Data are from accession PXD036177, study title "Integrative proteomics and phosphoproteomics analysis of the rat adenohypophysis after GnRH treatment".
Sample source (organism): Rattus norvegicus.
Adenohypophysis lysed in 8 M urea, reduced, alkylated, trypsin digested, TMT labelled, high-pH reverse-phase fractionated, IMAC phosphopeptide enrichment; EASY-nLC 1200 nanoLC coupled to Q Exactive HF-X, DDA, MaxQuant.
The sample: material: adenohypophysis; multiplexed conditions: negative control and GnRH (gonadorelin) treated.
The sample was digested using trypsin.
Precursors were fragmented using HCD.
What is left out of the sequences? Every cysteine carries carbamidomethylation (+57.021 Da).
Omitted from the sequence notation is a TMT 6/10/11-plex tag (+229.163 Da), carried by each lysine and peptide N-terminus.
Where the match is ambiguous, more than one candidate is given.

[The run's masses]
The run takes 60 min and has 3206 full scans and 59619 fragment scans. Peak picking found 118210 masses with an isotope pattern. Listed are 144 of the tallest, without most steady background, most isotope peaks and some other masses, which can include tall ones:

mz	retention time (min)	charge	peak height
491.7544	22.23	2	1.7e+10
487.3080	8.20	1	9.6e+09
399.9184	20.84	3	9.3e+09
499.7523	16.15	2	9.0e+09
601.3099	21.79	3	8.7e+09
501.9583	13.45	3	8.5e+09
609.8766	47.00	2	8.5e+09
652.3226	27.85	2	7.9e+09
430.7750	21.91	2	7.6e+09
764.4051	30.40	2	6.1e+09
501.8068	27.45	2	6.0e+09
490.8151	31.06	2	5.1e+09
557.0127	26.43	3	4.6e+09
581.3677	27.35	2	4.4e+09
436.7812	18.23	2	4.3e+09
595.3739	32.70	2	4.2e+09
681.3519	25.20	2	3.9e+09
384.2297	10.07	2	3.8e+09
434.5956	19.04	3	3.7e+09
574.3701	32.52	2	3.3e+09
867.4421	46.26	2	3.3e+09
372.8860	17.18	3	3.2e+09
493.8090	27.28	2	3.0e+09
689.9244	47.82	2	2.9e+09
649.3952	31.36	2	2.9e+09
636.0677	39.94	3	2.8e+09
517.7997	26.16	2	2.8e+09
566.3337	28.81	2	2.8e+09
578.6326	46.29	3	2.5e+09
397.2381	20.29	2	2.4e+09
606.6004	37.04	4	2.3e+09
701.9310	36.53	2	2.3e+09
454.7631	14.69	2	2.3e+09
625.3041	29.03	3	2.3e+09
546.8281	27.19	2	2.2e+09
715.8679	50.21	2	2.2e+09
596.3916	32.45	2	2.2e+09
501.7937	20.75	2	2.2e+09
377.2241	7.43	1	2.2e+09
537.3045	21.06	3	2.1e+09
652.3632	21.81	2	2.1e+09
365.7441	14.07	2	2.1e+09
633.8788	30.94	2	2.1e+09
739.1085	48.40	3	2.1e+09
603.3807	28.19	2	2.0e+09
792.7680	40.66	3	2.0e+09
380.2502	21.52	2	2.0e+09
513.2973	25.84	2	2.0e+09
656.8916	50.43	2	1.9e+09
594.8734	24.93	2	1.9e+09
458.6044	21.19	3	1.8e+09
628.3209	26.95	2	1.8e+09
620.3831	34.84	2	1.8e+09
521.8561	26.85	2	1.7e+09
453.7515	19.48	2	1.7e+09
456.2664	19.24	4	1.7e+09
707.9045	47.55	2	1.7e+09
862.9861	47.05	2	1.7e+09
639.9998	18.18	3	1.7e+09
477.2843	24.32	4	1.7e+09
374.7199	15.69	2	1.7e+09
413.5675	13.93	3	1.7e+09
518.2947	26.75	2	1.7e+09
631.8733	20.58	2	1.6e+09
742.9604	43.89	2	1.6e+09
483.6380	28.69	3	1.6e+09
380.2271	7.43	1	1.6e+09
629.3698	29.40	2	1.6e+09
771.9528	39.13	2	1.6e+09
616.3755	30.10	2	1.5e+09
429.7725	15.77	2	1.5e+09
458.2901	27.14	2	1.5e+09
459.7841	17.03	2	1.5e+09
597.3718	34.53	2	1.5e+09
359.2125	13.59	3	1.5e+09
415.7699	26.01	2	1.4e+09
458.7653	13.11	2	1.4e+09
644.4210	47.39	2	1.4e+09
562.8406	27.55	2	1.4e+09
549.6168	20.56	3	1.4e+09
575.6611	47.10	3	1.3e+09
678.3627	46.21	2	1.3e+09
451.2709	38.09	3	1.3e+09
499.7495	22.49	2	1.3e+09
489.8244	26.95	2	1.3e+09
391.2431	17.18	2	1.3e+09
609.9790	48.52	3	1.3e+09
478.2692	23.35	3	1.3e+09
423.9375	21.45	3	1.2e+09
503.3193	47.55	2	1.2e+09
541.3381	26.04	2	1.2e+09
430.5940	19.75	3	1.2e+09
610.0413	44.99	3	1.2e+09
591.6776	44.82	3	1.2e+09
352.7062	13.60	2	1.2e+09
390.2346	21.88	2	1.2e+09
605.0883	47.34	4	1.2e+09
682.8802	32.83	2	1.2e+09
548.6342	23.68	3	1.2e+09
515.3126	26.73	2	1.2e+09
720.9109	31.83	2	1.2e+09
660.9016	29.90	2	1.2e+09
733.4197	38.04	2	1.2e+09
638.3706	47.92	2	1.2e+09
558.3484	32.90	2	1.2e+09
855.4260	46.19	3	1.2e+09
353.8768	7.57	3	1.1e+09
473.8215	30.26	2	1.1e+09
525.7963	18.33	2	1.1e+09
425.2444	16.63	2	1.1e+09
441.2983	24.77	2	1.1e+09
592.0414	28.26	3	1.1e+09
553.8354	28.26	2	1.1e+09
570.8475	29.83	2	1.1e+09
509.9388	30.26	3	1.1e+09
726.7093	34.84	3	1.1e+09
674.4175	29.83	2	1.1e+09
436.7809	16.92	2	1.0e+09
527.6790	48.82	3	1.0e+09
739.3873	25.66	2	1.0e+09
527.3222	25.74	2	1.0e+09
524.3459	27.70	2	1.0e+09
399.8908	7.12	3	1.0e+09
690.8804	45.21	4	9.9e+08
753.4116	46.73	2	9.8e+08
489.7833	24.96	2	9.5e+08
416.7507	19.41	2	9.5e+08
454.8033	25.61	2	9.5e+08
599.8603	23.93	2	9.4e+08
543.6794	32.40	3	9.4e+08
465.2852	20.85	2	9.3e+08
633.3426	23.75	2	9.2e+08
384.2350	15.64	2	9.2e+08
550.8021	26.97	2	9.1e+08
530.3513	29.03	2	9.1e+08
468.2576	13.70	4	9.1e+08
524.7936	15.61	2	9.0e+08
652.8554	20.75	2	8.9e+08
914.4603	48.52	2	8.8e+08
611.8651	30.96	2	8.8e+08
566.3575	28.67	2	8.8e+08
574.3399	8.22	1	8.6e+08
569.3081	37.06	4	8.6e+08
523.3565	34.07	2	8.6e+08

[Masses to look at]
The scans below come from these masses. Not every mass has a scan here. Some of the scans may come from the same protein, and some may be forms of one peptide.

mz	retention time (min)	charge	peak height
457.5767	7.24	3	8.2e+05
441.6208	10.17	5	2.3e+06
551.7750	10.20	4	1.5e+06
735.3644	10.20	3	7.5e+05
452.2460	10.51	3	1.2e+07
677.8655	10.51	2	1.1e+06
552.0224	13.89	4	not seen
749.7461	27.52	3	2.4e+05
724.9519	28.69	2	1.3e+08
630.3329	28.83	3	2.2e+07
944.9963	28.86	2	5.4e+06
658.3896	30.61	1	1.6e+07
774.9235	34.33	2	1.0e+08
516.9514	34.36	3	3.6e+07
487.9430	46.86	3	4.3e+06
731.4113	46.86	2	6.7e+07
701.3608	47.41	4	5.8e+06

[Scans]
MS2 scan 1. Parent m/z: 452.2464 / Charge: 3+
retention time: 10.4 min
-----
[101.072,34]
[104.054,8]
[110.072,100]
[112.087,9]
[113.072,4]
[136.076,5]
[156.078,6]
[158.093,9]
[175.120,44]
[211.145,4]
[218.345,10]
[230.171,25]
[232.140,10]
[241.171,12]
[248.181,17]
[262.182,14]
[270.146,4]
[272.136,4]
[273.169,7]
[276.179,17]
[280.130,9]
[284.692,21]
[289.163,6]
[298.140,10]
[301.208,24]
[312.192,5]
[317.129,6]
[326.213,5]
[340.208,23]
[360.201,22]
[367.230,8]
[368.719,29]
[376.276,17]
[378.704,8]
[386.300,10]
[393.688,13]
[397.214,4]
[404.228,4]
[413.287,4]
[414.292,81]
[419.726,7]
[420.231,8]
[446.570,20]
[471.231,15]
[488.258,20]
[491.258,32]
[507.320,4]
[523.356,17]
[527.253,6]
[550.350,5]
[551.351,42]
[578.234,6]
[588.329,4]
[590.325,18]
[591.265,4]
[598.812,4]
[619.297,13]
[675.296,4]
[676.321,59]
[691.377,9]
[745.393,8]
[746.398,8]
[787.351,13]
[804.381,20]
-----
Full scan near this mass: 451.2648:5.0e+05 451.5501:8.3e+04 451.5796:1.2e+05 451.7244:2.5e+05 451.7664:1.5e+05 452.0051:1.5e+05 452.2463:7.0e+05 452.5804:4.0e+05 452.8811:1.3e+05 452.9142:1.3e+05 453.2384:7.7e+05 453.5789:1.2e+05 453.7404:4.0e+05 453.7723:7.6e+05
Identified fragments: y1 +R = 175.120, y2 +N = 289.163, y3 +A = 360.201, y4 +Q = 488.258, y5 +M = 619.297, y6 +G = 676.321, y7 +Q = 804.381, b1 +A = 301.208, b2 +L = 414.292, b3 +H = 551.351, b3++ = 276.179, b4++ +Q = 340.208, b5++ +G = 368.719, y1-NH3 = 158.093, y2-NH3 = 272.136, y7-NH3 = 787.351, a2 = 386.300, a3 = 523.356, parent-NH3+++ = 446.570, int. QGM = 317.129, imm. Q = 101.072, imm. M = 104.054, imm. H = 110.072, imm. R-NH3 = 112.087, cleaved tag = 230.171
Peptide call: ALHQGMQANR (prob. 0.99)
From: Glucose-6-phosphate 1-dehydrogenase (G6pdx, P05370)

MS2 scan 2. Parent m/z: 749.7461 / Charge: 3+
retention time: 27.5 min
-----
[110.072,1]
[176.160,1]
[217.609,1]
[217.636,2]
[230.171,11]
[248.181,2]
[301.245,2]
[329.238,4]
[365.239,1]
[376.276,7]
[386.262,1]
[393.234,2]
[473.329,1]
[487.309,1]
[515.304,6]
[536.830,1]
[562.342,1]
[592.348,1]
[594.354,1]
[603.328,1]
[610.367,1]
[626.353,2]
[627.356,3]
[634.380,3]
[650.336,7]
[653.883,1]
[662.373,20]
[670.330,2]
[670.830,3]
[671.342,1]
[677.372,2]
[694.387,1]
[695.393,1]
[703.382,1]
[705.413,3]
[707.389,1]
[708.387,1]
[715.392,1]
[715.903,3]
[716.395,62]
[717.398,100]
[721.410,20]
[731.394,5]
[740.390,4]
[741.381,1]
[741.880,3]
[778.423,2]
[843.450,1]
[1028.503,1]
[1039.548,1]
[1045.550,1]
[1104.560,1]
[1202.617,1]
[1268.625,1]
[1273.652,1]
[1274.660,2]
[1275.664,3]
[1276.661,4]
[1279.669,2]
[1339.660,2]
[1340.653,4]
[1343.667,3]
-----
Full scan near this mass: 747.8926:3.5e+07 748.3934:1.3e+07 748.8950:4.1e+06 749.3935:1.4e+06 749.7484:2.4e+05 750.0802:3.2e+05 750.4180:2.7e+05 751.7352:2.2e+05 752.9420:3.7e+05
Identified fragments: y1 +K = 376.276, y3 +AN(+0.98) = 562.342, y4 +D = 677.372, y5 +T = 778.423, y7 +SY = 1028.503, b7++ = 536.830, b8++ +F = 610.367, b9++ +S = 653.883, b12++ +YTD = 843.450, cleaved tag = 230.171
Peptide call: KTGQAAGFSYTDAN(+0.98)K (prob. 0.75)
From: Cytochrome c, somatic (Cycs, P62898), if the peptide is right

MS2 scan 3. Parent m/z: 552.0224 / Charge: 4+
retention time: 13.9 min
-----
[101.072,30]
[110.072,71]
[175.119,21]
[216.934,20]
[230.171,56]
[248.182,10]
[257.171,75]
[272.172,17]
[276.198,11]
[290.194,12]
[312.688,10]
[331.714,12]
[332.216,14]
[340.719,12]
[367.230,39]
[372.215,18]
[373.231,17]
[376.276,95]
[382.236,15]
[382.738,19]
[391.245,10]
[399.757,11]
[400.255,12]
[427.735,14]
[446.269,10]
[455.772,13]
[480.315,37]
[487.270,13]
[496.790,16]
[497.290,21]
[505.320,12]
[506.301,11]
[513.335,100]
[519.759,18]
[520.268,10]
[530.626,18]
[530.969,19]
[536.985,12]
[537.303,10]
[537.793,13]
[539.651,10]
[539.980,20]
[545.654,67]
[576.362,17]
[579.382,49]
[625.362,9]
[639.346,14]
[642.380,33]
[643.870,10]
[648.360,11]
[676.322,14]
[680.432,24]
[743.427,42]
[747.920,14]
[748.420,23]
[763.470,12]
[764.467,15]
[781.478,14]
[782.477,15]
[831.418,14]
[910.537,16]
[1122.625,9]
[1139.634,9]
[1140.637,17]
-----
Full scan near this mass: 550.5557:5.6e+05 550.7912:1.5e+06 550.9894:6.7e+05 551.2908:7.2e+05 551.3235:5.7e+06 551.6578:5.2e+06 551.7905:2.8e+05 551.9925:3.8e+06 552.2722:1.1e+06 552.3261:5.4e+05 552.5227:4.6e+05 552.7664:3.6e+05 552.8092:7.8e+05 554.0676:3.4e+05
Identified fragments: no ion series assigned
Peptide call: not identified

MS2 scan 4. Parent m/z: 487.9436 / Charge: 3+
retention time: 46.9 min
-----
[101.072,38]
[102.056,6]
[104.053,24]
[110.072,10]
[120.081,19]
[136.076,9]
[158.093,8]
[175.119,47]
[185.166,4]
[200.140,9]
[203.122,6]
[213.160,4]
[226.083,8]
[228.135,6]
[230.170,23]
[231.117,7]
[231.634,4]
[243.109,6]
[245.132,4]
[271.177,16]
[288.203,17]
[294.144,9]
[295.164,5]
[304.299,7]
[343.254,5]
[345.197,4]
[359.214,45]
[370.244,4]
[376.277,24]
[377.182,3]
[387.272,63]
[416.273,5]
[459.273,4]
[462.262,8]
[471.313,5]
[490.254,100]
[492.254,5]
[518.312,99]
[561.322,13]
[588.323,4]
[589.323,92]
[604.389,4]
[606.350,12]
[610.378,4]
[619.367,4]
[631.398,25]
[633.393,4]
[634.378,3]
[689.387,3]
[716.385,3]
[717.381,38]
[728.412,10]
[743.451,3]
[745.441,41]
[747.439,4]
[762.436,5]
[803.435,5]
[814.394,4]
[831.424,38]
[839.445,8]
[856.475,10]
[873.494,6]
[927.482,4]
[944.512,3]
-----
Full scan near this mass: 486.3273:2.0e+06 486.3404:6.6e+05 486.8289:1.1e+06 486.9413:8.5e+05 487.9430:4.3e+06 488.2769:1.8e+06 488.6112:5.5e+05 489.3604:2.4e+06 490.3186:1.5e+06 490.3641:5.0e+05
Identified fragments: y1 +R = 175.119, y2 +L = 288.203, y3 +V = 387.272, y4 +M = 518.312, y5 +L = 631.398, y6 +N = 745.441, y7 +Q = 873.494, b1 +E = 359.214, b2 +M = 490.254, b3 +V = 589.323, b4 +Q = 717.381, b5 +N = 831.424, b6 +L = 944.512, y1-NH3 = 158.093, y2-NH3 = 271.177, y3-NH3 = 370.244, y6-NH3 = 728.412, y7-NH3 = 856.475, b5-NH3 = 814.394, b6-NH3 = 927.482, a2 = 462.262, a3 = 561.322, a4 = 689.387, a5 = 803.435, int. VL-CO = 185.166, int. VQ-CO = 200.140, int. MV-CO = 203.122, int. VL = 213.160, int. VQ = 228.135, int. MV = 231.117, int. QN = 243.109, int. LM = 245.132, imm. Q = 101.072, imm. E = 102.056, imm. M = 104.053, cleaved tag = 230.170
Peptide call: EMVQNLMVLR (prob. 0.99)
From: Glucose-6-phosphate 1-dehydrogenase (G6pdx, P05370)

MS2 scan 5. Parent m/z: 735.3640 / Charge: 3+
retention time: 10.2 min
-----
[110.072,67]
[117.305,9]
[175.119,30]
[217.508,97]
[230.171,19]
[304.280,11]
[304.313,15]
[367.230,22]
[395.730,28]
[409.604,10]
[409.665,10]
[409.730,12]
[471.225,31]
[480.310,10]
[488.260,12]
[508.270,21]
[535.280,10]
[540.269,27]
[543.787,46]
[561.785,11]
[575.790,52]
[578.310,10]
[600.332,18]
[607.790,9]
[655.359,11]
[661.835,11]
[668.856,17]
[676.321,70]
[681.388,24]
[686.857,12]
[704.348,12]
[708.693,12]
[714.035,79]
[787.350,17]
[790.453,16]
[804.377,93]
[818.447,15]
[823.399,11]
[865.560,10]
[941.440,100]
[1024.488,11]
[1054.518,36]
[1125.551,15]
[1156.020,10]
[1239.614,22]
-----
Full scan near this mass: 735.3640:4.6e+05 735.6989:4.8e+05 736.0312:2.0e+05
Against scan 1, this peptide measures about 849.35 Da heavier. Shared peaks include that scan's y1, y4, y6 and y7.
Identified fragments: y1 +R = 175.119, y4 +QAN = 488.260, y6 +GM = 676.321, y7 +Q = 804.377, y8 +H = 941.440, y8++ = 471.225, y9 +L = 1054.518, y10 +A = 1125.551, y11 +N = 1239.614, b1 +H = 367.230, b2 +L = 480.310, b4 +NS = 681.388, b5 +H = 818.447, b5++ = 409.730, b7++ +M(+15.99)N = 540.269, b8++ +A = 575.790, y7-NH3 = 787.350, a5 = 790.453, parent-CH4SO+++ = 714.035, imm. H = 110.072, cleaved tag = 230.171
Peptide call: HLNSHM(+15.99)NALHQGMQANR (prob. 0.99)
From: Glucose-6-phosphate 1-dehydrogenase (G6pdx, P05370)

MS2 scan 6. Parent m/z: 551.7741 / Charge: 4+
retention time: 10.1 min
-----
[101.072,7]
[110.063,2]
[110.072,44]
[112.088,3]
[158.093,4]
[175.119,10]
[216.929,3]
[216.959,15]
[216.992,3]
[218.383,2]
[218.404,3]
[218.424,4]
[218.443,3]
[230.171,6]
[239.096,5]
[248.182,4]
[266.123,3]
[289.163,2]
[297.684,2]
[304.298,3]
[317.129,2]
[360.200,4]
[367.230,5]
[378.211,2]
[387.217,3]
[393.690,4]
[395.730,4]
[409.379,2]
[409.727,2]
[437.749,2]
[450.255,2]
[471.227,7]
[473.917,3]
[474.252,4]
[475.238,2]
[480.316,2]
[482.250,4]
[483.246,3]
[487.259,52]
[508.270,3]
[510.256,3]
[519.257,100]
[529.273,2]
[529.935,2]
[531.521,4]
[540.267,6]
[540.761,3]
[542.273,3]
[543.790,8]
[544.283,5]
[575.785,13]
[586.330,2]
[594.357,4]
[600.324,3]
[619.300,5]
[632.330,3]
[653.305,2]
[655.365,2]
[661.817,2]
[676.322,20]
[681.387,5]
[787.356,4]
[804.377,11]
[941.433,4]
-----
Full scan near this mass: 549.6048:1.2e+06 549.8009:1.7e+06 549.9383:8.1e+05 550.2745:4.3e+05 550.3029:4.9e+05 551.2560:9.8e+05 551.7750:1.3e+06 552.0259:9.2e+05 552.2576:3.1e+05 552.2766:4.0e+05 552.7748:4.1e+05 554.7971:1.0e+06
The same neutral mass as scan 5, at another charge and at about the same time. Shared peaks include that scan's b5++, b7++, b8++, y1, y6, y7, y8 and y8++.
Identified fragments: y1 +R = 175.119, y2 +N = 289.163, y3 +A = 360.200, y5 +MQ = 619.300, y6 +G = 676.322, y7 +Q = 804.377, y8 +H = 941.433, y8++ = 471.227, b1 +H = 367.230, b2 +L = 480.316, b3 +N = 594.357, b3++ = 297.684, b4 +S = 681.387, b5++ +H = 409.727, b6++ +M(+15.99) = 483.246, b7++ +N = 540.267, b8++ +A = 575.785, b9++ +L = 632.330, b11+++ +HQ = 510.256, b12+++ +G = 529.273, y1-NH3 = 158.093, y7-NH3 = 787.356, y9-NH3++ = 519.257, int. HQ = 266.123, int. QGM = 317.129, imm. Q = 101.072, imm. H = 110.072, imm. R-NH3 = 112.088, cleaved tag = 230.171
Peptide call: HLNSHM(+15.99)NALHQGMQANR (prob. 0.99)
From: Glucose-6-phosphate 1-dehydrogenase (G6pdx, P05370)

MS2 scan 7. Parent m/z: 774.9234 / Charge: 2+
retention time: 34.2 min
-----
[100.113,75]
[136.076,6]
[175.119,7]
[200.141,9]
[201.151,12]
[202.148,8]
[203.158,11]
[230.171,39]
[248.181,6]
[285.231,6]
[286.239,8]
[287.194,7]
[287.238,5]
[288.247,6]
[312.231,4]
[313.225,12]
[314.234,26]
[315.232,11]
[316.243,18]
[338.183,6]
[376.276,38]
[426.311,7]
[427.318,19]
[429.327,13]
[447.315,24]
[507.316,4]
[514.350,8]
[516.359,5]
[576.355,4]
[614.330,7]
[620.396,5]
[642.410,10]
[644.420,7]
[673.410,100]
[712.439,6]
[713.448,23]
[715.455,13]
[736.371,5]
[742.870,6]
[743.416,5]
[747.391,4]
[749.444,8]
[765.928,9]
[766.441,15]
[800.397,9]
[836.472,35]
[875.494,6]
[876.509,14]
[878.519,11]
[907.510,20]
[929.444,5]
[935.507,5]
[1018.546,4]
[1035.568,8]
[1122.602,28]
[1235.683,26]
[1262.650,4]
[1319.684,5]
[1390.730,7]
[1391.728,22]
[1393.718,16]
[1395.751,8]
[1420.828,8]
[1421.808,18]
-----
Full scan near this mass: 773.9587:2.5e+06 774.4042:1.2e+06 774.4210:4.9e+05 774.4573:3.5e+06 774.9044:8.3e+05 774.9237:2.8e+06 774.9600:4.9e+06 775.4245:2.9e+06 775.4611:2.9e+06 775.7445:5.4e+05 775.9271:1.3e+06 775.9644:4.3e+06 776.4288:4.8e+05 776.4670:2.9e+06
Identified fragments: y1 +K = 376.276, y2 +M = 507.316, y3 +L = 620.396, y4 +E = 749.444, y6 +AD = 935.507, y9 +PTE = 1262.650, b1 +G = 287.194, b4 +PTE = 614.330, b6 +AD = 800.397, b7 +E = 929.444, cleaved tag = 230.171
Peptide call: GPTEADELMK (prob. 0.90)
From: Glucose-6-phosphate 1-dehydrogenase (G6pdx, P05370)

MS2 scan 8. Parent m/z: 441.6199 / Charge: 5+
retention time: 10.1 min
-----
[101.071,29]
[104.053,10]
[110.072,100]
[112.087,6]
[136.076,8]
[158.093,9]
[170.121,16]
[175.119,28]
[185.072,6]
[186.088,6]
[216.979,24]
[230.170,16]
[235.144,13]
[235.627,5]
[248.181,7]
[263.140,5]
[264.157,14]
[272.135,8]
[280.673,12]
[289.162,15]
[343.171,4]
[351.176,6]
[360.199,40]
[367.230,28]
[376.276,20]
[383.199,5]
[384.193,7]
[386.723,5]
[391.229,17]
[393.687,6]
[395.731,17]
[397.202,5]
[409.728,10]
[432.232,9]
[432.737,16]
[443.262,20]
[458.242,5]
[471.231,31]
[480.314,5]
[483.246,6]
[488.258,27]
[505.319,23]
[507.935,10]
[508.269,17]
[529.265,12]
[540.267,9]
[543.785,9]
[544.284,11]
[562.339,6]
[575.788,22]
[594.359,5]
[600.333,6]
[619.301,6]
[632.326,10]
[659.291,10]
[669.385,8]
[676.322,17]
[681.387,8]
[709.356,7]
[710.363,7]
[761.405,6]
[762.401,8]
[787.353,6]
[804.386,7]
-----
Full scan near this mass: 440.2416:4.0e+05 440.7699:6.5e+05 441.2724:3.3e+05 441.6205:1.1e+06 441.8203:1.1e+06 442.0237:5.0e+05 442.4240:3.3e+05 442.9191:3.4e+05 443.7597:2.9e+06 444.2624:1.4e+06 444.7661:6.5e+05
The same neutral mass as scan 6, in a different charge state and at about the same time. The peaks in common include scan 6's b9++, b12+++, y1, y2, y3, y5, y6 and y7.
Identified fragments: y1 +R = 175.119, y2 +N = 289.162, y3 +A = 360.199, y4 +Q = 488.258, y5 +M = 619.301, y6 +G = 676.322, y7 +Q = 804.386, b1 +H = 367.230, b2 +L = 480.314, b3 +N = 594.359, b4 +S = 681.387, b5++ +H = 409.728, b6++ +M(+15.99) = 483.246, b7++ +N = 540.267, b8++ +A = 575.788, b8+++ = 384.193, b9++ +L = 632.326, b12+++ +HQG = 529.265, y1-NH3 = 158.093, y2-NH3 = 272.135, y3-NH3 = 343.171, y6-NH3 = 659.291, y7-NH3 = 787.353, int. NA = 186.088, imm. Q = 101.071, imm. M = 104.053, imm. H = 110.072, imm. R-NH3 = 112.087, cleaved tag = 230.170
Peptide call: HLNSHM(+15.99)NALHQGMQANR (prob. 0.90)
From: Glucose-6-phosphate 1-dehydrogenase (G6pdx, P05370)

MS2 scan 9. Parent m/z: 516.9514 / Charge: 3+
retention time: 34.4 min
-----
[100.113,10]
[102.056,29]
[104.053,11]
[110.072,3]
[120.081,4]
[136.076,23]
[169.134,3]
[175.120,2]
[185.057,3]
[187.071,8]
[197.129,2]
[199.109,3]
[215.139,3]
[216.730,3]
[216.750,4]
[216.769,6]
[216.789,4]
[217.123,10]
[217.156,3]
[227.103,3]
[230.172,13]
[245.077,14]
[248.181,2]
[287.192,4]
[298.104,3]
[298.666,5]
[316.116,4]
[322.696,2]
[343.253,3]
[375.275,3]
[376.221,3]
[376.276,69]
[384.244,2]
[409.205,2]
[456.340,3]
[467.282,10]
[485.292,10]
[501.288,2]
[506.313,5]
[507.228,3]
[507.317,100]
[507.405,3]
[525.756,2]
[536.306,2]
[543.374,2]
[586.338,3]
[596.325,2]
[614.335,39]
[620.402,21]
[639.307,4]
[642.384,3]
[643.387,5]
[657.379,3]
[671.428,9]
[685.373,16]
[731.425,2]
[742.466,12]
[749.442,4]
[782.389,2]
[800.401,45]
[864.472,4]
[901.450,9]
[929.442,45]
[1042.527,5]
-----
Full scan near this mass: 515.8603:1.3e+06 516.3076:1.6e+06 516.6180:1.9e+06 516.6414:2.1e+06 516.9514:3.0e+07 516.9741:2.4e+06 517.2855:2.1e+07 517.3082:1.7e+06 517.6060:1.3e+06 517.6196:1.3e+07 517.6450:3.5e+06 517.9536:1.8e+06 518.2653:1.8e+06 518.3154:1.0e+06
The same neutral mass as scan 7, in a different charge state and at about the same time. Recurring here: scan 7's b1, b4, b6, b7, y1, y2, y3 and y4.
Identified fragments: y1 +K = 376.276, y2 +M = 507.317, y3 +L = 620.402, y4 +E = 749.442, y5 +D = 864.472, b1 +G = 287.192, b2 +P = 384.244, b3 +T = 485.292, b4 +E = 614.335, b5 +A = 685.373, b6 +D = 800.401, b7 +E = 929.442, b8 +L = 1042.527, b3-H2O = 467.282, b4-H2O = 596.325, b6-H2O = 782.389, a4 = 586.338, a5 = 657.379, a7 = 901.450, int. AD = 187.071, int. PT = 199.109, int. DE = 245.077, int. EAD-H2O = 298.104, int. EAD = 316.116, imm. E = 102.056, imm. M = 104.053, cleaved tag = 230.172
Peptide call: GPTEADELMK (prob. 0.99)
From: Glucose-6-phosphate 1-dehydrogenase (G6pdx, P05370)

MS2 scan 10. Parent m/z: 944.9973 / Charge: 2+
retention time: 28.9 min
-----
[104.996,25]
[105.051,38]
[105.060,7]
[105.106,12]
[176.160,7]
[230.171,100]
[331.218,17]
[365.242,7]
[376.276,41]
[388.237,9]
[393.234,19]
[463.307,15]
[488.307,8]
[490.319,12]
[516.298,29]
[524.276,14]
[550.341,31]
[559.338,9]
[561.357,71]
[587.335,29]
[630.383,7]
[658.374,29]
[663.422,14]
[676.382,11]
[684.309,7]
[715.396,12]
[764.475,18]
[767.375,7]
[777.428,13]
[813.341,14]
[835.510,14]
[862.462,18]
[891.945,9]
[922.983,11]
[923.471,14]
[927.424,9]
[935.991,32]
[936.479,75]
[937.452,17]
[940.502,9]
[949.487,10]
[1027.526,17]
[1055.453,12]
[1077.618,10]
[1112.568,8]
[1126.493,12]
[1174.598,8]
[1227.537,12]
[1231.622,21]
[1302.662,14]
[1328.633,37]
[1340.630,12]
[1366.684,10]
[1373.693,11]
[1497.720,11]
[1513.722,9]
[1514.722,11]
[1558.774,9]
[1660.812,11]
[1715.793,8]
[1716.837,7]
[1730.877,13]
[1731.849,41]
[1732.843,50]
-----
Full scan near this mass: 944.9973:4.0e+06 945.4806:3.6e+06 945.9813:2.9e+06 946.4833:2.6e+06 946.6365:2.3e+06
Identified fragments: y1 +K = 376.276, y2 +N = 490.319, y3 +A = 561.357, y4 +D = 676.382, y5 +T = 777.428, y6 +Y = 940.502, y7 +S = 1027.526, y8 +F = 1174.598, y9 +G = 1231.622, y10 +A = 1302.662, y11 +A = 1373.693, y13 +GQ = 1558.774, b1 +T = 331.218, b2 +G = 388.237, b3 +Q = 516.298, b4 +A = 587.335, b5 +A = 658.374, b6 +G = 715.396, b7 +F = 862.462, b8 +S = 949.487, b9 +Y = 1112.568, b11 +TD = 1328.633, b13 +AN = 1513.722, y6-NH3 = 923.471, a3 = 488.307, a4 = 559.338, parent-H2O++ = 935.991, parent-NH3++ = 936.479, cleaved tag = 230.171, b13 isotope = 1514.722
Peptide call: TGQAAGFSYTDANK (prob. 0.99)
From: Cytochrome c, somatic (Cycs, P62898)
Apparently also in the isolation window: YMCENQATISSK/2 at m/z 945.48, with y2 = 463.307, b2 = 524.276, y3 = 550.341, y4 = 663.422, b3 = 684.309, y5 = 764.475, y6 = 835.510, b6 = 1055.453, y8 = 1077.618, b7 = 1126.493, b8 = 1227.537, y10 = 1366.684, y11 = 1497.720

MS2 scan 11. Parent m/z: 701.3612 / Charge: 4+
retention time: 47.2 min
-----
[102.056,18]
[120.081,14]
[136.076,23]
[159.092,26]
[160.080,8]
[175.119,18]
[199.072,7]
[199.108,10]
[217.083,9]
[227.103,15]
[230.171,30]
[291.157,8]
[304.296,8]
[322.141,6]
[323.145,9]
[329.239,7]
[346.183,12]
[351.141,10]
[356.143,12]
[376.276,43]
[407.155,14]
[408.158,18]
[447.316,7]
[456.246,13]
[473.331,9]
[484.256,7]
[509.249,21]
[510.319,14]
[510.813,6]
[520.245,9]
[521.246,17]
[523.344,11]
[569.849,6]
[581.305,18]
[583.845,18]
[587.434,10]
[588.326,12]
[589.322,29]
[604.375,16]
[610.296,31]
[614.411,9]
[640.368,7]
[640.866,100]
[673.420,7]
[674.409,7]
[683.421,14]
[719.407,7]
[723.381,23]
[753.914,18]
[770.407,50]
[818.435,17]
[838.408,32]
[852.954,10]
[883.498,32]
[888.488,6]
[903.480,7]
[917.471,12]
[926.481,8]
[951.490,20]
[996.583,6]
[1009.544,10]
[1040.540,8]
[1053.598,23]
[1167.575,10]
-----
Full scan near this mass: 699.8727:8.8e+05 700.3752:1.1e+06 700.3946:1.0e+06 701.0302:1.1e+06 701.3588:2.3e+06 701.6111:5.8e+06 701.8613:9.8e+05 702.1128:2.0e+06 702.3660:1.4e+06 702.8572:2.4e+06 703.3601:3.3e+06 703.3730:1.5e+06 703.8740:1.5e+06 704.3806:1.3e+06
Identified fragments: y1 +R = 175.119, y3 +GN = 346.183, y4 +Y = 509.249, y5 +T = 610.296, y6 +L = 723.381, y7 +D = 838.408, y8 +L = 951.490, y10 +SE = 1167.575, b1 +K = 587.434, b5++ = 510.319, b6++ +F = 583.845, b7++ +N = 640.866, b9++ +PE = 753.914, b10++ +E = 818.435, b12++ +SE = 926.481, b14++ +LD = 1040.540, b11-H2O++ = 852.954, b12-H2O++ = 917.471, int. ES-H2O = 199.072, int. PE-CO = 199.108, int. ES = 217.083, int. PE = 227.103, int. TYG = 322.141, int. PEE = 356.143, imm. E = 102.056, imm. F = 120.081, imm. Y = 136.076, cleaved tag = 230.171
Peptide call: KPGMFFNPEESELDLTYGNR (prob. 0.99)
From: Glucose-6-phosphate 1-dehydrogenase (G6pdx, P05370)

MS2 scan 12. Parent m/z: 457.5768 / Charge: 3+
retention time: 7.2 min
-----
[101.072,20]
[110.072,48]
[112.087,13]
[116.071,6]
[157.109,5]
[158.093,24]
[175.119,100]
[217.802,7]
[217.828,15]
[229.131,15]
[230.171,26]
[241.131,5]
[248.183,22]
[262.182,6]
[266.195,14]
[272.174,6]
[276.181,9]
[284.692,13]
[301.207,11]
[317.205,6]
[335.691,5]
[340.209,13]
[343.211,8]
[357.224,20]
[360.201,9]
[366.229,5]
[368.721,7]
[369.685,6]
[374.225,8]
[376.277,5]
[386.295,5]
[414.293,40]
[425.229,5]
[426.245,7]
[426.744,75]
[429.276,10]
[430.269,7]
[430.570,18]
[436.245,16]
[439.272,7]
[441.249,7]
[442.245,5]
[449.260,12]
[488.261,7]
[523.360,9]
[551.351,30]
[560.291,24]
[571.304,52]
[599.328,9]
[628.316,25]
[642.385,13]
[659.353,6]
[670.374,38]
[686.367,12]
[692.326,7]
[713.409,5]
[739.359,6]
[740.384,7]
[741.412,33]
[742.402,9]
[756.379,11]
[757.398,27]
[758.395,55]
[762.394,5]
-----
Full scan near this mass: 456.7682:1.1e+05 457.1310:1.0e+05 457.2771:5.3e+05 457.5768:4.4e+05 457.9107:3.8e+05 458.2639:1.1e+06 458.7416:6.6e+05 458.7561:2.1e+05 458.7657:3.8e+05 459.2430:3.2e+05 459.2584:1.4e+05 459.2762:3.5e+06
Relative to scan 1, the neutral mass is about 15.99 Da heavier. Shared peaks include scan 1's b2, b3, b3++, b4++, b5++, y1, y3 and y4. Shifted by that mass: scan 1's y6 to 692.326.
Identified fragments: y1 +R = 175.119, y3 +AN = 360.201, y4 +Q = 488.261, y6 +GM(+15.99) = 692.326, b1 +A = 301.207, b2 +L = 414.293, b3 +H = 551.351, b3++ = 276.181, b4++ +Q = 340.209, b5++ +G = 368.721, b6++ +M(+15.99) = 442.245, y1-H2O = 157.109, y1-NH3 = 158.093, y6-CH4SO = 628.316, y7-CH4SO = 756.379, a2 = 386.295, a3 = 523.360, parent-CH4SO+++ = 436.245, imm. Q = 101.072, imm. H = 110.072, imm. R-NH3 = 112.087, cleaved tag = 230.171
Peptide call: ALHQGM(+15.99)QANR (prob. 0.99)
From: Glucose-6-phosphate 1-dehydrogenase (G6pdx, P05370)

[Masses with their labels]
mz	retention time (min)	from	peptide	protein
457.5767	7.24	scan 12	ALHQGM(+15.99)QANR	G6pdx
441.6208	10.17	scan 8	HLNSHM(+15.99)NALHQGMQANR	G6pdx
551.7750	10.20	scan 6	HLNSHM(+15.99)NALHQGMQANR	G6pdx
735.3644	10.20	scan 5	HLNSHM(+15.99)NALHQGMQANR	G6pdx
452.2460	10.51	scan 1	ALHQGMQANR	G6pdx
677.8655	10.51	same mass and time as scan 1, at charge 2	ALHQGMQANR	G6pdx
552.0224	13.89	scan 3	unassigned	-
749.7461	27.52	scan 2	KTGQAAGFSYTDAN(+0.98)K (uncertain)	Cycs, if the peptide is right
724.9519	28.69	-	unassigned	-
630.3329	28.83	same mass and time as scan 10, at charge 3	TGQAAGFSYTDANK	Cycs
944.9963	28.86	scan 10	TGQAAGFSYTDANK	Cycs
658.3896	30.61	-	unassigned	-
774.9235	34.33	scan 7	GPTEADELMK	G6pdx
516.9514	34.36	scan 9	GPTEADELMK	G6pdx
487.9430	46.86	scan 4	EMVQNLMVLR	G6pdx
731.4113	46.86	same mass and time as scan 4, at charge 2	EMVQNLMVLR	G6pdx
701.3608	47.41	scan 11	KPGMFFNPEESELDLTYGNR	G6pdx

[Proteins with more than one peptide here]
- Scans 1, 4, 5, 6, 7, 8, 9, 11 and 12: 5 peptides of Glucose-6-phosphate 1-dehydrogenase (G6pdx, P05370). These scans cover residues 120-136, 206-215, 408-427 and 488-497 of its 515 residues.